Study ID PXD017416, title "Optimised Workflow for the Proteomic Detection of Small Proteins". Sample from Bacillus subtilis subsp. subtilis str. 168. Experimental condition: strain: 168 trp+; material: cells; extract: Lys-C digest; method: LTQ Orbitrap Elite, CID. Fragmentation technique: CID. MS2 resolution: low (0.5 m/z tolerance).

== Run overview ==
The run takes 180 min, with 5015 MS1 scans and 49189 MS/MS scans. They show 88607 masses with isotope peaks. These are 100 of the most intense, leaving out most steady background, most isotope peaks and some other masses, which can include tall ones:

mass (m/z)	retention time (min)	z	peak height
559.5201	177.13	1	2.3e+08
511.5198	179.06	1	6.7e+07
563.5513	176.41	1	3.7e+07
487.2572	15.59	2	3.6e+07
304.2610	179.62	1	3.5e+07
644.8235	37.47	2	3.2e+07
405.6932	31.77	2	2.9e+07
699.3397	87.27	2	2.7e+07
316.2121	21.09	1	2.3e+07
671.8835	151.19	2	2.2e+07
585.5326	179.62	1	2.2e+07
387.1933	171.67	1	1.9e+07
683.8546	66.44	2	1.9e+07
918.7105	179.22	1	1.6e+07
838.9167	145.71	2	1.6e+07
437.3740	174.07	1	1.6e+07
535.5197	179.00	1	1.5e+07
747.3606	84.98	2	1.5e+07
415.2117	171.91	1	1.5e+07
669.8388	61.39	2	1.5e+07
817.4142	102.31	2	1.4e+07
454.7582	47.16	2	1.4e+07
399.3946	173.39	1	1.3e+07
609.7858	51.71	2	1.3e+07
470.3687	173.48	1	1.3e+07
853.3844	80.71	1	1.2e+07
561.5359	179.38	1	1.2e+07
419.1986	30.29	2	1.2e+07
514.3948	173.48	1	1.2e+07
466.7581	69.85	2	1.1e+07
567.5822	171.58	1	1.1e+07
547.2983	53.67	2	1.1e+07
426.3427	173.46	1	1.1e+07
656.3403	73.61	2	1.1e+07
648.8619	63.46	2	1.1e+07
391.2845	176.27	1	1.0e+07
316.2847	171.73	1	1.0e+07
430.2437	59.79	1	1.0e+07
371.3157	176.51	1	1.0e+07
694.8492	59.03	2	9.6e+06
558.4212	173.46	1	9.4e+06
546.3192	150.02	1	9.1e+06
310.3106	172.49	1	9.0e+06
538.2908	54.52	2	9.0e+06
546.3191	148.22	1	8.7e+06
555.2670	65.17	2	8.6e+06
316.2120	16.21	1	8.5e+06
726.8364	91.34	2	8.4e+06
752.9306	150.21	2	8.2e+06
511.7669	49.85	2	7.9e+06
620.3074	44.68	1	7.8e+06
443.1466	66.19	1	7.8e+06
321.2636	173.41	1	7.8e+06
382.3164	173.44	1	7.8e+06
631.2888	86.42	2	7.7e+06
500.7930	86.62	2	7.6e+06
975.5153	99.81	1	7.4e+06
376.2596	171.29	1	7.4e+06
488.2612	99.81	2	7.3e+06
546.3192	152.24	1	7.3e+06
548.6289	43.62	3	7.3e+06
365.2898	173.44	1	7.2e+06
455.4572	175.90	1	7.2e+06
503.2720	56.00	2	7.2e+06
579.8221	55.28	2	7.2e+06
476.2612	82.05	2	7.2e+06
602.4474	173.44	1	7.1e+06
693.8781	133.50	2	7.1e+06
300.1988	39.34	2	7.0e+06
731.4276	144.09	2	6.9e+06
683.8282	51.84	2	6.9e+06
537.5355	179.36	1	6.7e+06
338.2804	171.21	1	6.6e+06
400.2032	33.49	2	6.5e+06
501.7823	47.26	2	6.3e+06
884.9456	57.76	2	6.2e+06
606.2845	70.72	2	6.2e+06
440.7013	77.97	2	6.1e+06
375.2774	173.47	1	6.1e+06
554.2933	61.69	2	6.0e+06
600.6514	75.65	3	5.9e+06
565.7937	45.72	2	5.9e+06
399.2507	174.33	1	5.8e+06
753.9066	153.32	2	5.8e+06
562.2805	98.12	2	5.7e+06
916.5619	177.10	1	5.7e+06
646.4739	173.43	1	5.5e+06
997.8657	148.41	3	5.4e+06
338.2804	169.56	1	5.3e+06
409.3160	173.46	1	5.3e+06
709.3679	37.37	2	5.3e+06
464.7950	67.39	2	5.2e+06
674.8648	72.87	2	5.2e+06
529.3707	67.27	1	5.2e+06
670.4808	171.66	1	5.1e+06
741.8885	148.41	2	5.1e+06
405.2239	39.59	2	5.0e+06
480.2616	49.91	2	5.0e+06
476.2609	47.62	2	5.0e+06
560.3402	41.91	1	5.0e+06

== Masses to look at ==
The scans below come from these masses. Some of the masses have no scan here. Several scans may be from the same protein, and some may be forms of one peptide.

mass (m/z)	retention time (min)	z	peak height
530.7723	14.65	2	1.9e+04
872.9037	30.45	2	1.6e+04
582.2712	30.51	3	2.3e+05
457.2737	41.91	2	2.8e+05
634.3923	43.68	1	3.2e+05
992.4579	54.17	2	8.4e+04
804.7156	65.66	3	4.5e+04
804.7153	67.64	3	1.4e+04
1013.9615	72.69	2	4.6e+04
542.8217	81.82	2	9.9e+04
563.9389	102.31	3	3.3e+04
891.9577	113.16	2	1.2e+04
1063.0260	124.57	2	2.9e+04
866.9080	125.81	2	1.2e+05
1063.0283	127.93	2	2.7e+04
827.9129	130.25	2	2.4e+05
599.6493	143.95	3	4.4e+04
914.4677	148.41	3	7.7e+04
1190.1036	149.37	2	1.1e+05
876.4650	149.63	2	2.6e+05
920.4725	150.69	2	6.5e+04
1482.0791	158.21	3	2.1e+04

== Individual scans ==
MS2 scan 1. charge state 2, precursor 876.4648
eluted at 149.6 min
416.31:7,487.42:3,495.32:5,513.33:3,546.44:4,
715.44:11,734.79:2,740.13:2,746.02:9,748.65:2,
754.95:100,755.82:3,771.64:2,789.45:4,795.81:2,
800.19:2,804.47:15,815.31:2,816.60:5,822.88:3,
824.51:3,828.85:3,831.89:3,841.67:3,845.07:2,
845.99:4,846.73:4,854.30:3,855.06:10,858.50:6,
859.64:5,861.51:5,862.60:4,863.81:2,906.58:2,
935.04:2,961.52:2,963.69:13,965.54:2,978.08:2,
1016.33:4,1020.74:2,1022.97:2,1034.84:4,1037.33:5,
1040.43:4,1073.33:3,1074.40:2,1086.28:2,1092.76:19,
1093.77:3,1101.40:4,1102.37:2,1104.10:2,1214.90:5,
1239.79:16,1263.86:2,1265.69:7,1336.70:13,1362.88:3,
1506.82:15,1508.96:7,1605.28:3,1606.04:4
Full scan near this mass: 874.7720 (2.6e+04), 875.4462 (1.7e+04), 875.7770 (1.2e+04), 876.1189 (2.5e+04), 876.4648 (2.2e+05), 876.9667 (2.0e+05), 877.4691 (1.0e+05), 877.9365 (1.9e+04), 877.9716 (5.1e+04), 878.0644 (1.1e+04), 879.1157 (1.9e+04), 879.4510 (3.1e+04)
Best match: [+43.0058]-TVPTAFEFTDIAGIVK 85%
Peak annotations:
416.31,y4
487.42,y5
715.44,y7
816.60,y8
963.69,y9
1092.76,y10
1239.79,y11
1508.96,y14
754.95,y14^2+
804.47,y15^2+
513.33,b5
789.45,b7
1265.69,b11
1336.70,b12
1506.82,b14
1606.04,b15
746.02,y14-18^2+
495.32,b5-18
771.64,b7-18
1093.77,y10 isotope

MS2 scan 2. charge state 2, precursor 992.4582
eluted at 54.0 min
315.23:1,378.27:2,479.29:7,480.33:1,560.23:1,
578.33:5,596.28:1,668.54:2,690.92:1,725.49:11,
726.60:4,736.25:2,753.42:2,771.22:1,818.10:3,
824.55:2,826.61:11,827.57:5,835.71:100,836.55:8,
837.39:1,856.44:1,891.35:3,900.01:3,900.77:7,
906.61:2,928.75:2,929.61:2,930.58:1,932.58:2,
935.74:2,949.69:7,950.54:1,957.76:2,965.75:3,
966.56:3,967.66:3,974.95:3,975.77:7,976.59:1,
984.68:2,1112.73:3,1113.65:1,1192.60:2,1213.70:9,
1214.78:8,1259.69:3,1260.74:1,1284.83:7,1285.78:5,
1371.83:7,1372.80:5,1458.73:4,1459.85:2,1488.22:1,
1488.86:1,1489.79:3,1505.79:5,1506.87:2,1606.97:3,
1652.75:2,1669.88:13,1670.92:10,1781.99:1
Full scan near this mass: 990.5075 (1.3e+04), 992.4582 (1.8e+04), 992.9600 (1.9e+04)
Best match: NAEPNSSATQC[+57.0215]VFVTSSGK 99%
Peak annotations:
378.27,y4
479.29,y5
578.33,y6
725.49,y7
824.55,y8
1112.73,y10
1213.70,y11
1284.83,y12
1371.83,y13
1458.73,y14
1669.88,y16
835.71,y16^2+
900.01,y17^2+
1259.69,b12
1505.79,b14
1606.97,b15
966.56,y9-18
967.66,y9-17
1652.75,y16-17
826.61,y16-18^2+
480.33,y5 isotope
726.60,y7 isotope
1113.65,y10 isotope
1214.78,y11 isotope
1260.74,b12 isotope
1285.78,y12 isotope
1372.80,y13 isotope
1459.85,y14 isotope
1506.87,b14 isotope
1670.92,y16 isotope

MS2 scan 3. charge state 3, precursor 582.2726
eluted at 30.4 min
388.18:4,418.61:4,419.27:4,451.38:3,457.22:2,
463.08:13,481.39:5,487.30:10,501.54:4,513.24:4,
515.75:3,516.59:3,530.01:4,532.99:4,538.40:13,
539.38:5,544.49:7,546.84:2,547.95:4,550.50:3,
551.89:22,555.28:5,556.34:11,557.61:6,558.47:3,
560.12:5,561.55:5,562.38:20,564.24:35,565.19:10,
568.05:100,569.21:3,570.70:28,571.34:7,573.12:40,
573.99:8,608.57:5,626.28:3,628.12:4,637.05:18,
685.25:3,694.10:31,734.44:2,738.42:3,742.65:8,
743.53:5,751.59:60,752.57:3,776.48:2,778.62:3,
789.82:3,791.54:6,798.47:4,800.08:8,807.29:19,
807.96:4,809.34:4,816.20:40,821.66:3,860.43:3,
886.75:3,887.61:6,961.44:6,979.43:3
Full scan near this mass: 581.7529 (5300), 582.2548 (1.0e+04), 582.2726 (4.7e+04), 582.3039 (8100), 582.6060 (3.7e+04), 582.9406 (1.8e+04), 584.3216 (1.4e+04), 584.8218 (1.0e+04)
Best match: [+43.0058]-AEDNGIEHRGQFSNK 80%
Peak annotations:
487.30,y8^2+
551.89,y9^2+
637.05,y11^2+
694.10,y12^2+
463.08,y12^3+
751.59,y13^2+
816.20,y14^2+
538.40,y14-18^3+
807.29,y14-18^2+ or y14-17^2+

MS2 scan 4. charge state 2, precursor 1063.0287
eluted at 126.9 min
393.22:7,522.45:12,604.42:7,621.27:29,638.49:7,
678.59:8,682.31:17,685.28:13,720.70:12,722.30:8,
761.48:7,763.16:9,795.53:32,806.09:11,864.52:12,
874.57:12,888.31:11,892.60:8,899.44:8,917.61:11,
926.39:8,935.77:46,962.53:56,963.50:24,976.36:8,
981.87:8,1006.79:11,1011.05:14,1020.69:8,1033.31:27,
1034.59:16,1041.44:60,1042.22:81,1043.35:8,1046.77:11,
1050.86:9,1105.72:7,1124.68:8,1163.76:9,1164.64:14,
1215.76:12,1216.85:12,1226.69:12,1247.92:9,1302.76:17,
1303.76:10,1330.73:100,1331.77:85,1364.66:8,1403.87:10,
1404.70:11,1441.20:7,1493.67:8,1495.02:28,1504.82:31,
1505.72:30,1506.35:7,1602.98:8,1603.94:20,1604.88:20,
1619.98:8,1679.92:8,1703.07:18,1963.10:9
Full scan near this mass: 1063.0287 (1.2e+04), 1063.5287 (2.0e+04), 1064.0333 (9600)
Best match: [+43.0058]-LVHEVTTSNSDLTYVEFK 80%
Peak annotations:
1215.76,y10
1302.76,y11
1403.87,y12
1504.82,y13
1603.94,y14
935.77,y16^2+
393.22,b3
1226.69,b11
1703.07,b15
976.36,y17-18^2+
604.42,b5-17
892.60,b8-18
795.53,a7
522.45,y4 or b4
1303.76,y11 isotope
1404.70,y12 isotope
1505.72,y13 isotope
1604.88,y14 isotope

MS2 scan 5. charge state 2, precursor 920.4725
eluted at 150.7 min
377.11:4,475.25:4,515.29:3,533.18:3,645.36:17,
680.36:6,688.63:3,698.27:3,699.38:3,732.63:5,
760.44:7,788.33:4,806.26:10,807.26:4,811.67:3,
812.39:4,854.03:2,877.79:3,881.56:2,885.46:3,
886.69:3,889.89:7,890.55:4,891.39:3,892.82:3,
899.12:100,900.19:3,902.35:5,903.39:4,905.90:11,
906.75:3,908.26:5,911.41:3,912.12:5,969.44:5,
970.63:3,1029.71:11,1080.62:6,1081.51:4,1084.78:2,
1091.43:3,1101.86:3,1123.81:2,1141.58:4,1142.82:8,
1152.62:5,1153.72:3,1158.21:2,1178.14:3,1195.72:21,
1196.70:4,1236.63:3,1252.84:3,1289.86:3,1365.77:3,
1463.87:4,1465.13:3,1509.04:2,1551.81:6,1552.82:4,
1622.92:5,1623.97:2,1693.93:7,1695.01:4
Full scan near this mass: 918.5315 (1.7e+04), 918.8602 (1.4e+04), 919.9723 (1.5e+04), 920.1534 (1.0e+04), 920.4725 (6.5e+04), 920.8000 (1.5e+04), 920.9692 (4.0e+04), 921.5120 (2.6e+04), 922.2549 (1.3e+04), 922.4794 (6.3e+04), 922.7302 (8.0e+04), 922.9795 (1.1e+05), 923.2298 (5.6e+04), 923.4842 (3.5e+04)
Best match: [+43.0058]-WFSSFILRDGLGEAAK 90%
Peak annotations:
475.25,y5
645.36,y7
760.44,y8
1029.71,y10
1142.82,y11
1289.86,y12
1463.87,y14
732.63,y14^2+
806.26,y15^2+
377.11,b2
698.27,b5
1080.62,b8
1195.72,b9
1252.84,b10
1365.77,b11
1551.81,b13
1622.92,b14
1693.93,b15
680.36,b5-18
1081.51,b8 isotope
1196.70,b9 isotope
1552.82,b13 isotope
1623.97,b14 isotope
1695.01,b15 isotope

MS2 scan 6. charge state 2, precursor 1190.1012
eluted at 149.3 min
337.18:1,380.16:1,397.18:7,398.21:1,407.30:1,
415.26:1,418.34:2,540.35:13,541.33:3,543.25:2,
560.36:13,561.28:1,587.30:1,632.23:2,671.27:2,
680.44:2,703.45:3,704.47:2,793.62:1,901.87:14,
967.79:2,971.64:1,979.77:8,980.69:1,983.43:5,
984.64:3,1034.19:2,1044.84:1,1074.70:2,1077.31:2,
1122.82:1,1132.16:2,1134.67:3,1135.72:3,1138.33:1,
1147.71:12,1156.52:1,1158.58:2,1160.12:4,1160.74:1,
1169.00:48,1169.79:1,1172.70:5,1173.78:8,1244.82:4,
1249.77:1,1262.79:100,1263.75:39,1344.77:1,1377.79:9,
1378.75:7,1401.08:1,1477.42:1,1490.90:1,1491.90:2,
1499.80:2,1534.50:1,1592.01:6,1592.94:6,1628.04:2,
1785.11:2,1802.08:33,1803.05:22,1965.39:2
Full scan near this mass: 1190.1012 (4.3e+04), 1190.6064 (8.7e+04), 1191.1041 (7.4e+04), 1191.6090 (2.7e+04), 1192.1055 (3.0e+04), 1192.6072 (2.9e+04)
Best match: [+43.0058]-GNVTYPITIDPSVWIFDDRK 85%
Peak annotations:
418.34,y3
680.44,y5
979.77,y7
1262.79,y10
632.23,y10^2+
1377.79,y11
1592.01,y13
1802.08,y15
901.87,y15^2+
983.43,y16^2+
415.26,b4
1147.71,y9-18
1244.82,y10-18
397.18,b4-18
560.36,b5-18
980.69,y7 isotope
1263.75,y10 isotope
1378.75,y11 isotope
1592.94,y13 isotope
1803.05,y15 isotope

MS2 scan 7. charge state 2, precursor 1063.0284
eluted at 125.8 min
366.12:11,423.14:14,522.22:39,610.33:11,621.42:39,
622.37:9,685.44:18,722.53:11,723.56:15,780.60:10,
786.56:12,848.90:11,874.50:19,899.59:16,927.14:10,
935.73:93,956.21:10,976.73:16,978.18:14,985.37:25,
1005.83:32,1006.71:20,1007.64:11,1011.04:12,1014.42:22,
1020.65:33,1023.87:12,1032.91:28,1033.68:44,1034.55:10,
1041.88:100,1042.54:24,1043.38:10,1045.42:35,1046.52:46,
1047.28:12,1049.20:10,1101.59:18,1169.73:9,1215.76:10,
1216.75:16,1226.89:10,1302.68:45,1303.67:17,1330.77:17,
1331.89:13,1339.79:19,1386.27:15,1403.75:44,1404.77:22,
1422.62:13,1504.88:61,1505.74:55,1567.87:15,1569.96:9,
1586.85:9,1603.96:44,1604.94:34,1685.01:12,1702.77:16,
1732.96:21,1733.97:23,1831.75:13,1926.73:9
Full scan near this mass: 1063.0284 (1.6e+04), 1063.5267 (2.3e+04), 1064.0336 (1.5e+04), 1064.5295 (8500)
Best match: [+43.0058]-LVHEVTTSNSDLTYVEFK 75%
Peak annotations:
423.14,y3
685.44,y5
786.56,y6
899.59,y7
1014.42,y8
1101.59,y9
1215.76,y10
1302.68,y11
1403.75,y12
1504.88,y13
1603.96,y14
1732.96,y15
935.73,y16^2+
985.37,y17^2+
621.42,b5
722.53,b6
1339.79,b12
1702.77,b15
1831.75,b16
1422.62,b13-18
1685.01,b15-18
522.22,y4 or b4
1586.85,b14-17 or y14-17
622.37,b5 isotope
1303.67,y11 isotope
1404.77,y12 isotope
1505.74,y13 isotope
1604.94,y14 isotope
1733.97,y15 isotope

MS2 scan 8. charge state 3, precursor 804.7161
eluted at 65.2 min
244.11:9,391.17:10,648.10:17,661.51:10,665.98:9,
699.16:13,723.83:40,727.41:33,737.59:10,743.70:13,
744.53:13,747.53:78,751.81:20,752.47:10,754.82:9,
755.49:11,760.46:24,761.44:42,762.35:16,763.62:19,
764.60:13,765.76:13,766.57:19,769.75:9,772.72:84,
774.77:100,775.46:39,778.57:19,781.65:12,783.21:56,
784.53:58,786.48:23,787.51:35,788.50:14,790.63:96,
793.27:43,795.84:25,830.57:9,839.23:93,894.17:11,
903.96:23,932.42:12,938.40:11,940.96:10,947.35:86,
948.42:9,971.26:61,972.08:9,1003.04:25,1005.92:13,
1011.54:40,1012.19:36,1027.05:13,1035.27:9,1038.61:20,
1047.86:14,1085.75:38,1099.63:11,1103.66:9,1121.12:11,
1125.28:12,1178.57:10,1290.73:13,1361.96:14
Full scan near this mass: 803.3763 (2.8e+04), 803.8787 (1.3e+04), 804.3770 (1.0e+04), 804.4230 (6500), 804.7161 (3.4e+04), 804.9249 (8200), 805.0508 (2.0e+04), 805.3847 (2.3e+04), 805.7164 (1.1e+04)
Best match: [+43.0058]-EAFESEKPARSVEFTEEQQK 80%
Peak annotations:
661.51,y5
1038.61,y8
774.77,y13^2+
839.23,y14^2+
947.35,y16^2+
1011.54,y17^2+
723.83,y18^3+
747.53,y19^3+
244.11,b2
391.17,b3
752.47,b13^2+
940.96,b16^2+
1005.92,b17^2+

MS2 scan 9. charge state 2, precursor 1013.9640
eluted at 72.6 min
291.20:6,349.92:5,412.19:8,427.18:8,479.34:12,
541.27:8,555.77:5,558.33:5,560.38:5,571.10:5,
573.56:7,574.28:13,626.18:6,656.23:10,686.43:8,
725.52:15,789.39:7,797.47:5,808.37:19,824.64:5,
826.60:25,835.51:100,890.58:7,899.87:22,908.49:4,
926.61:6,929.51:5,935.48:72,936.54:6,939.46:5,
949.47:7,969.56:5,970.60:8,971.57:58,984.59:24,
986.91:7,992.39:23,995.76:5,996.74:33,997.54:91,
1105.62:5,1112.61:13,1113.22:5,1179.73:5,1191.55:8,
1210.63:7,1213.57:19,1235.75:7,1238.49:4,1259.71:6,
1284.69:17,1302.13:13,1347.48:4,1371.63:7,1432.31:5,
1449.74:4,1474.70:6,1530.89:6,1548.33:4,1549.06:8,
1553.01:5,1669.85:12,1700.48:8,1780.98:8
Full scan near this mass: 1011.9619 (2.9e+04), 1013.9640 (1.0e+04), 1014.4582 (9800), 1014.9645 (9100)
Compared with scan 2, this peptide measures about 43.01 Da heavier. Shared peaks include that scan's y8, y10, y11, y12, y13, y16, y16^2+ and y17^2+.
Best match: [+43.0058]-NAEPNSSATQC[+57.0215]VFVTSSGK 85%
Peak annotations:
291.20,y3
479.34,y5
725.52,y7
824.64,y8
984.59,y9
1112.61,y10
1213.57,y11
1284.69,y12
1371.63,y13
686.43,y13^2+
1669.85,y16
835.51,y16^2+
899.87,y17^2+
935.48,y18^2+
656.23,b6
1449.74,b13
560.38,y6-18
826.60,y16-18^2+
1780.98,y17-18
797.47,b8-17
1530.89,b14-18
427.18,a4
541.27,a5

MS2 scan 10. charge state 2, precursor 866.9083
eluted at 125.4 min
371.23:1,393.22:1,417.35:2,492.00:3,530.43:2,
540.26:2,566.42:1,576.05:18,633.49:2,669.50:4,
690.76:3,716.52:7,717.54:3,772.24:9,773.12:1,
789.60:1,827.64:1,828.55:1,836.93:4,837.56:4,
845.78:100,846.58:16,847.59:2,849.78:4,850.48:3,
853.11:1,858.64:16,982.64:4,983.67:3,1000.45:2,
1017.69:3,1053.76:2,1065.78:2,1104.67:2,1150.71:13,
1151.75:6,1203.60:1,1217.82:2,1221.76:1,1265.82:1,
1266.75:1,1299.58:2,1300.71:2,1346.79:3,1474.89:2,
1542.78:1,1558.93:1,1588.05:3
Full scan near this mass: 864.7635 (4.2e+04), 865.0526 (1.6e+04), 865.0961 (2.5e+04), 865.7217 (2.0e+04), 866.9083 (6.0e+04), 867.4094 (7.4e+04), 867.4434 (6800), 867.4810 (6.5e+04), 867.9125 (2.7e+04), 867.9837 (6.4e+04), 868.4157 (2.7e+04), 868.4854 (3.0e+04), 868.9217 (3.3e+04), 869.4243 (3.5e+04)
Best match: [+43.0058]-FYNDPAHEWILER 85%
Peak annotations:
417.35,y3
530.43,y4
716.52,y5
845.78,y6
982.64,y7
492.00,y7^2+
1150.71,y9
576.05,y9^2+
772.24,y12^2+
1017.69,b8
1203.60,b9
717.54,y5 isotope
846.58,y6 isotope
983.67,y7 isotope
1151.75,y9 isotope

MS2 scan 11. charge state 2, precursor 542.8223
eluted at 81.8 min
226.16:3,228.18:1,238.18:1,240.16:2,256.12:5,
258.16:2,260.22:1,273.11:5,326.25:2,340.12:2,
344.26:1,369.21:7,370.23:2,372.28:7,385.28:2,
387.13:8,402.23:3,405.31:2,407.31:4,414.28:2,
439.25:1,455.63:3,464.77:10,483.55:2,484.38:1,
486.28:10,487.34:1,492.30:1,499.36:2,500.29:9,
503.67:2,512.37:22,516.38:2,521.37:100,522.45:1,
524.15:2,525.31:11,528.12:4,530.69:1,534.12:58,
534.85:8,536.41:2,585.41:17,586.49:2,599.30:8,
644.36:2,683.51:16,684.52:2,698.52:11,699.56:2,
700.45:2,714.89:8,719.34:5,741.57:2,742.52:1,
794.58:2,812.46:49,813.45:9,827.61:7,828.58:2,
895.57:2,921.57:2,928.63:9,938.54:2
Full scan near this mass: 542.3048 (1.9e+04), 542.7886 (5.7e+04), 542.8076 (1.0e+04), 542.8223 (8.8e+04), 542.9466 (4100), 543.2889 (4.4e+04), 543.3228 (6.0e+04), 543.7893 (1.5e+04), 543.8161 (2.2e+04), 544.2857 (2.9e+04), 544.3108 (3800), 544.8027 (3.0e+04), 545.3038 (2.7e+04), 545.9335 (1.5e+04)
Best match: [+43.0058]-LTELVNPKK 90%
Peak annotations:
372.28,y3
486.28,y4
585.41,y5
698.52,y6
827.61,y7
414.28,y7^2+
928.63,y8
464.77,y8^2+
387.13,b3
500.29,b4
599.30,b5
369.21,b3-18
534.12,precursor-18^2+
370.23,b3-18 isotope
487.34,y4 isotope
586.49,y5 isotope
699.56,y6 isotope
828.58,y7 isotope

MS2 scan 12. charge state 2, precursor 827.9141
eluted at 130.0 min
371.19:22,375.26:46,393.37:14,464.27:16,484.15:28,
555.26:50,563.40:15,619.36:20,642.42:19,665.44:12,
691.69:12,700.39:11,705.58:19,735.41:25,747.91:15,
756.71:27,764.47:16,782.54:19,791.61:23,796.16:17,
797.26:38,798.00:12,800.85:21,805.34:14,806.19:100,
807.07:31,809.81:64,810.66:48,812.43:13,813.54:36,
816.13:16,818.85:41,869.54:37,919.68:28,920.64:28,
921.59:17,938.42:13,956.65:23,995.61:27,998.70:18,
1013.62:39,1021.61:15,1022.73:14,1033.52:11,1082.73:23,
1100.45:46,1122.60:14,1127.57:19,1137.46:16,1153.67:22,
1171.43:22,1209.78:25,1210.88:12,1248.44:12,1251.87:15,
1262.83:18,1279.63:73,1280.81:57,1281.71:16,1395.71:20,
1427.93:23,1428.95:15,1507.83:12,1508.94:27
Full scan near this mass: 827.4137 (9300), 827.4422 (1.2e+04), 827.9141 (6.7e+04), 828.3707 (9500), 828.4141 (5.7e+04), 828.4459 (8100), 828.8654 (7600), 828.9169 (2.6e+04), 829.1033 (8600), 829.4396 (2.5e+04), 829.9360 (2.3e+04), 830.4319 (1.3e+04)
Best match: [+43.0058]-VLDLASGSSYTEELK 90%
Peak annotations:
619.36,y5
782.54,y6
869.54,y7
956.65,y8
1013.62,y9
1100.45,y10
1171.43,y11
700.39,y13^2+
371.19,b3
484.15,b4
555.26,b5
642.42,b6
1137.46,b11
1395.71,b13
1508.94,b14
764.47,y6-18
995.61,y9-18
1153.67,y11-18
818.85,precursor-18^2+

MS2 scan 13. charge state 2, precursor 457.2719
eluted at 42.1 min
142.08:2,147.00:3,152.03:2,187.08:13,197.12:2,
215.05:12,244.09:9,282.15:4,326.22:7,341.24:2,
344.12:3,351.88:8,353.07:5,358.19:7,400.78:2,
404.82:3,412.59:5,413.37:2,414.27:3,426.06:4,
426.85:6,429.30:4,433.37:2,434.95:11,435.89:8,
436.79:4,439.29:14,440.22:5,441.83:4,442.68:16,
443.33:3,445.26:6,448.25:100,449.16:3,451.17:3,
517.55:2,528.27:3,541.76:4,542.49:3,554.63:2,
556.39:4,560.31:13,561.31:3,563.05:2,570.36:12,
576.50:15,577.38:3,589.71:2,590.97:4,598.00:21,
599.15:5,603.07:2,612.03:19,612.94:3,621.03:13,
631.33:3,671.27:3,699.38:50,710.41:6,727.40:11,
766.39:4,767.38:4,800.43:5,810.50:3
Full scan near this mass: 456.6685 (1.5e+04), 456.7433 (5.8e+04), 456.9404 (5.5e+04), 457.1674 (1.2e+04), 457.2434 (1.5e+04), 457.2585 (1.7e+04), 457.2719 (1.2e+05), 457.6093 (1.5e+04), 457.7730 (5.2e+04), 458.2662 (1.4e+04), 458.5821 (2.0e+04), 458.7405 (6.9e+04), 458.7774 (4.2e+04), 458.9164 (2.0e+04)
Best match: LTELVNPK 99%
Peak annotations:
244.09,y2
358.19,y3
570.36,y5
699.38,y6
800.43,y7
215.05,b2
344.12,b3
556.39,b5
197.12,b2-18
326.22,b3-18
187.08,a2
429.30,a4
439.29,b4-18 or y4-18
448.25,precursor-18^2+

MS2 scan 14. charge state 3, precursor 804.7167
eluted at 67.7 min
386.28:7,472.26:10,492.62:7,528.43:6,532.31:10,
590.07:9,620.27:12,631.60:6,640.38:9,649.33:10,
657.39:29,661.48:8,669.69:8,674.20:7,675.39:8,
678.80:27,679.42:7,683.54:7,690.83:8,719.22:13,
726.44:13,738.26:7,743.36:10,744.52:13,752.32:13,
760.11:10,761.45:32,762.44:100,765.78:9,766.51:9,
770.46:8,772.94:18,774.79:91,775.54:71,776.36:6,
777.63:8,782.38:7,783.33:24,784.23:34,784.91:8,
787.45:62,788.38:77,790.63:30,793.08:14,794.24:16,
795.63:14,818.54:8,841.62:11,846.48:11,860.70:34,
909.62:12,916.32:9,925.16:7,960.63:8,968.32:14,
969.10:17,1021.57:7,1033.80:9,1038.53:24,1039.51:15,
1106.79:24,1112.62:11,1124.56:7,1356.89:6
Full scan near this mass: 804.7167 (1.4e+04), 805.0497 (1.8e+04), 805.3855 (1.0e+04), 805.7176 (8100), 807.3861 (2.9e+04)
Best match: EAFESEK[+43.0058]PARSVEFTEEQQK 90%
Peak annotations:
532.31,y4
661.48,y5
762.44,y6
909.62,y7
1038.53,y8
690.83,y11^2+
726.44,y12^2+
774.79,y13^2+
860.70,y14^2+
925.16,y15^2+
968.32,y16^2+
1106.79,y18^2+
738.26,y18^3+
752.32,b13^2+
386.28,y3-17
1021.57,y8-17
675.39,b6-18
846.48,b7-18
678.80,b12-18^2+
743.36,b13-18^2+
1124.56,b19-18^2+
1039.51,y8 isotope

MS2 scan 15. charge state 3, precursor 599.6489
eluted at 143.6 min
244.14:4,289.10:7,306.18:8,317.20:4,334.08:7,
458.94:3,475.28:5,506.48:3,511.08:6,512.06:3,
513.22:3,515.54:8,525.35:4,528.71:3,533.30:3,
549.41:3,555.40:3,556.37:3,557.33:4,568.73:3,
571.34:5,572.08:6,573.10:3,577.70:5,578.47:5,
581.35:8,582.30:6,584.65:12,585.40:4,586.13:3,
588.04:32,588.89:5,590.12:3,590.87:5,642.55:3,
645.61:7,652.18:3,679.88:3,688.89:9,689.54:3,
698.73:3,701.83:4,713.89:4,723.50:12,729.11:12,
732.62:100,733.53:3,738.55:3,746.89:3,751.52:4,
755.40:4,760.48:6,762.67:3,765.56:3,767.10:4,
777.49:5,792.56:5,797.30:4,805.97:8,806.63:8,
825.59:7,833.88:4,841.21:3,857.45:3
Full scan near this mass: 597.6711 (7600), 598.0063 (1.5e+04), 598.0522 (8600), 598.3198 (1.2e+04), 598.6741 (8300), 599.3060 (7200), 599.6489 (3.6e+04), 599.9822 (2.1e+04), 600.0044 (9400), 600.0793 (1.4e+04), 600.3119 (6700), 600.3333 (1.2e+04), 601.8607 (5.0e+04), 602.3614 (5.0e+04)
Against scan 5, this peptide measures about 43.01 Da lighter. Shared peaks include scan 5's y5, y8 and y14^2+. Shifted by that mass: that scan's b2 to 334.08.
Best match: WFSSFILRDGLGEAAK 99%
Peak annotations:
289.10,y3
475.28,y5
588.04,y6
760.48,y8
515.54,y10^2+
688.89,y13^2+
732.62,y14^2+
334.08,b2
723.50,y14-18^2+
588.89,y6 isotope

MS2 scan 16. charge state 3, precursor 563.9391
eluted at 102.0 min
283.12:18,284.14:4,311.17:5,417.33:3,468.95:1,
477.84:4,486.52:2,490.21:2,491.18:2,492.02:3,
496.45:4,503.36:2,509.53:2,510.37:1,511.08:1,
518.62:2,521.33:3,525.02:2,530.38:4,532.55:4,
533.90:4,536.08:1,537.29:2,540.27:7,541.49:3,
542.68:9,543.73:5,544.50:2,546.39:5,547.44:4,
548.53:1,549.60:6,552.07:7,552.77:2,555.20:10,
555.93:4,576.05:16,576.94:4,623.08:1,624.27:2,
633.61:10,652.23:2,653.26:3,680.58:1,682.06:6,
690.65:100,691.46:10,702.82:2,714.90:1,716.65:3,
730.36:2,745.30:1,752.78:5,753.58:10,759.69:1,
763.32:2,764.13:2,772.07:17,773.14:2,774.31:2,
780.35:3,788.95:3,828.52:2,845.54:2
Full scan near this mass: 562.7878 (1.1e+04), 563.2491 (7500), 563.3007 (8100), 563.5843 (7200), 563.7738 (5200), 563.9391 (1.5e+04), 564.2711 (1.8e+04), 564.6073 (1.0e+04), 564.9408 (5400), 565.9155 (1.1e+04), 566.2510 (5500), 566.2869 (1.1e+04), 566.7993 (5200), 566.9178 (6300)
Relative to scan 10, the neutral mass is about 43.01 Da lighter. The peaks in common include that scan's y3, y4, y7^2+, y9^2+ and y12^2+.
Best match: FYNDPAHEWILER 99%
Peak annotations:
417.33,y3
530.38,y4
492.02,y7^2+
576.05,y9^2+
633.61,y10^2+
690.65,y11^2+
772.07,y12^2+
311.17,b2
540.27,b4
283.12,a2

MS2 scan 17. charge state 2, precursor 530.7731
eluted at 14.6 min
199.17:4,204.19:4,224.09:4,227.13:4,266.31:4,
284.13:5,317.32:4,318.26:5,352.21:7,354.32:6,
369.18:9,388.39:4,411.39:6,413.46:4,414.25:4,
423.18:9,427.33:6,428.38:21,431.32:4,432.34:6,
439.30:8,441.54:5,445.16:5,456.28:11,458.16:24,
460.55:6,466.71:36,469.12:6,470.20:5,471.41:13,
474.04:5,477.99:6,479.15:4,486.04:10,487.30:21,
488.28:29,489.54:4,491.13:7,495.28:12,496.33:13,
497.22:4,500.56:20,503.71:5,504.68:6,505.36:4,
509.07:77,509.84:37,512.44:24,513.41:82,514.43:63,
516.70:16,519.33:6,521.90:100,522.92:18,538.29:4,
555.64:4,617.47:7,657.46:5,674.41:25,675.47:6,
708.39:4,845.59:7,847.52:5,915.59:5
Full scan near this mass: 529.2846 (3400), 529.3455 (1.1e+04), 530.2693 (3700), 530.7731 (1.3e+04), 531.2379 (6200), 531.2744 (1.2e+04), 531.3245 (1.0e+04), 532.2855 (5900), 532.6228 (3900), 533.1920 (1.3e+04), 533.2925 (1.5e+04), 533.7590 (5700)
Best match: no reliable match

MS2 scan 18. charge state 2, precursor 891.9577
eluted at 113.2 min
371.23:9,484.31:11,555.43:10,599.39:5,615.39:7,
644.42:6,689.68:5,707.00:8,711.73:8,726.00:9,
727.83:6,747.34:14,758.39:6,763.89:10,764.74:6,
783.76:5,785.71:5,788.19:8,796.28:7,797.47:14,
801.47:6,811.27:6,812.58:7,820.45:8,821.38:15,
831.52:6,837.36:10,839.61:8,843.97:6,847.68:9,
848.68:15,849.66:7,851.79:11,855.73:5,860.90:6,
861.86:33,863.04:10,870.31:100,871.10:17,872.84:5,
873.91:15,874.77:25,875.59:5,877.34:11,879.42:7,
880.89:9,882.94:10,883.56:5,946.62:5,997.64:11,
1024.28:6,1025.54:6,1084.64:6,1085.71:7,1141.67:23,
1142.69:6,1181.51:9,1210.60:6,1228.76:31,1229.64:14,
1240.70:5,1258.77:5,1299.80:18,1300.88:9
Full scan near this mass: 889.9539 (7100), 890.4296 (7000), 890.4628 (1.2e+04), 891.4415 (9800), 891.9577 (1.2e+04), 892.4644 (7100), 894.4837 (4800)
Against scan 12, this peptide measures about 128.09 Da heavier. Shared peaks include that scan's b3, b4 and b5. Moved by the same mass: that scan's y5 to 747.34 (y6 here), y7 to 997.64 (y8 here), y8 to 1084.64 (y9 here), y9 to 1141.67 (y10 here), y10 to 1228.76 (y11 here).
Best match: [+43.0058]-VLDLASGSSYTEELKK 85%
Peak annotations:
747.34,y6
997.64,y8
1084.64,y9
1141.67,y10
1228.76,y11
1299.80,y12
707.00,y13^2+
821.38,y15^2+
371.23,b3
484.31,b4
555.43,b5
1210.60,y11-18
882.94,precursor-18^2+
1142.69,y10 isotope
1229.64,y11 isotope
1300.88,y12 isotope

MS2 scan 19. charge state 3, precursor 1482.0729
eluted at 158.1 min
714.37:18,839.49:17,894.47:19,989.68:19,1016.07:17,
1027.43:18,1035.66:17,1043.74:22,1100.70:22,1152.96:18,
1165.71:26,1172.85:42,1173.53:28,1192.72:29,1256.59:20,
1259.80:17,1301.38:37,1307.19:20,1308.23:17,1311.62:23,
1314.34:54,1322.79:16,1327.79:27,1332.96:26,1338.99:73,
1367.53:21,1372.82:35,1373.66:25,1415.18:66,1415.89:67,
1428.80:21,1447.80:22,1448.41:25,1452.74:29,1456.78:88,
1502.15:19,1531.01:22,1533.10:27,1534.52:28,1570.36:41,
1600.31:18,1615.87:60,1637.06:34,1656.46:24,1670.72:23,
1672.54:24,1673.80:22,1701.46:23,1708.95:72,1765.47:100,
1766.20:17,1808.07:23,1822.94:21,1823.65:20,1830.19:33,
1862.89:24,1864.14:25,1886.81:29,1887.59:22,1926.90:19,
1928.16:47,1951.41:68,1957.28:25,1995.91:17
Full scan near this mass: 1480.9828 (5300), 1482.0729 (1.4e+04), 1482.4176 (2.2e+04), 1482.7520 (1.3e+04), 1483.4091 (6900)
Best match: HSYSGWIVIEAEQDPDVAN[+0.9840]PLEYALIARNYIDQQLLDLA 80%
Peak annotations:
1533.10,y13
1830.19,y16
1259.80,y22^2+
1637.06,y29^2+
1701.46,y30^2+
1957.28,y34^2+
1043.74,b9
1172.85,b10
1372.82,b12
1615.87,b14
1926.90,b17
1456.78,b26^2+
1570.36,b28^2+
1708.95,b30^2+
1765.47,b31^2+
1822.94,b32^2+
1951.41,b34^2+
1301.38,b34^3+
1338.99,b35^3+
1452.74,b38^3+
1447.80,b26-18^2+
1415.18,b37^3+ or y25^2+
1373.66,b12 isotope

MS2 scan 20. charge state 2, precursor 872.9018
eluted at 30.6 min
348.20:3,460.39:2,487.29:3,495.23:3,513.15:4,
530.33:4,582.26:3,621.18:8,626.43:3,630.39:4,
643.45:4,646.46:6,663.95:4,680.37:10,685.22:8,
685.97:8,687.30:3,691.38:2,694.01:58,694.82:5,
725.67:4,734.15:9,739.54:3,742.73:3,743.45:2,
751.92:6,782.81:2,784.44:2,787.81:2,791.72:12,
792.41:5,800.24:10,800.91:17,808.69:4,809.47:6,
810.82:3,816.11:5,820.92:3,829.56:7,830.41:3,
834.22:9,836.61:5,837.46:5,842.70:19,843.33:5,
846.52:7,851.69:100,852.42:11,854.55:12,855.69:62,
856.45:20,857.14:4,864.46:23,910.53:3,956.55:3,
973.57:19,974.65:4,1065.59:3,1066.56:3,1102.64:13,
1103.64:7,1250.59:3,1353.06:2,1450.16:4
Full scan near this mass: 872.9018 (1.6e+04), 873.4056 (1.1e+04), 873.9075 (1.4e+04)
Best match: [+43.0058]-AEDNGIEHRGQFSNK 70%
Peak annotations:
348.20,y3
495.23,y4
680.37,y6
836.61,y7
973.57,y8
487.29,y8^2+
1102.64,y9
694.01,y12^2+
816.11,y14^2+
530.33,b5
643.45,b6
1065.59,b9
1250.59,b11
800.24,b14^2+
956.55,y8-17
513.15,b5-17
626.43,b6-17
974.65,y8 isotope
1066.56,b9 isotope
1103.64,y9 isotope

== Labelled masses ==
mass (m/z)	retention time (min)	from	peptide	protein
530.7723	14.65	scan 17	unlabelled	-
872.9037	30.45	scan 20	[+43.0058]-AEDNGIEHRGQFSNK (uncertain)	iolB, if the peptide is right
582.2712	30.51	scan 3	[+43.0058]-AEDNGIEHRGQFSNK (uncertain)	iolB, if the peptide is right
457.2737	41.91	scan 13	LTELVNPK	ychF
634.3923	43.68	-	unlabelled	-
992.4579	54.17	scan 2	NAEPNSSATQC[+57.0215]VFVTSSGK	ylaL
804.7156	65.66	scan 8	[+43.0058]-EAFESEKPARSVEFTEEQQK (uncertain)	ychF, if the peptide is right
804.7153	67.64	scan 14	EAFESEK[+43.0058]PARSVEFTEEQQK	ychF
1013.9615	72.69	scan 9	[+43.0058]-NAEPNSSATQC[+57.0215]VFVTSSGK	ylaL
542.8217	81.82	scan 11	[+43.0058]-LTELVNPKK	ychF
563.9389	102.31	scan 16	FYNDPAHEWILER	iolB
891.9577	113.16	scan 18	[+43.0058]-VLDLASGSSYTEELKK	iolB
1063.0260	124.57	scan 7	[+43.0058]-LVHEVTTSNSDLTYVEFK (uncertain)	iolB, if the peptide is right
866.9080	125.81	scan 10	[+43.0058]-FYNDPAHEWILER	iolB
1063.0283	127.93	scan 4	[+43.0058]-LVHEVTTSNSDLTYVEFK (uncertain)	iolB, if the peptide is right
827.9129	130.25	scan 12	[+43.0058]-VLDLASGSSYTEELK	iolB
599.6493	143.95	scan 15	WFSSFILRDGLGEAAK	iolE
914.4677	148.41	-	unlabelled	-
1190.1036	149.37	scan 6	[+43.0058]-GNVTYPITIDPSVWIFDDRK	ylaL
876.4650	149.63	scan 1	[+43.0058]-TVPTAFEFTDIAGIVK	ychF
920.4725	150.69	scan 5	[+43.0058]-WFSSFILRDGLGEAAK	iolE
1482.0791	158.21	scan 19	HSYSGWIVIEAEQDPDVAN[+0.9840]PLEYALIARNYIDQQLLDLA (uncertain)	iolE, if the peptide is right

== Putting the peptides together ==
- Scans 1, 11, 13 and 14: 4 peptides of Ribosome-binding ATPase YchF (ychF, P37518). These scans cover residues 54-78 and 170-189 of its 366 residues. Scan 8 may belong here too.
- Scans 2, 6 and 9: 2 peptides of Uncharacterized protein YlaL (ylaL, O07636). These scans cover residues 8-27 and 92-110 of its 161 residues.
- Scans 10, 12, 16 and 18: 3 peptides of 5-deoxy-glucuronate isomerase (iolB, P42413). These scans cover residues 37-52 and 259-271 of its 271 residues. Scans 3, 4, 7 and 20 may belong here too.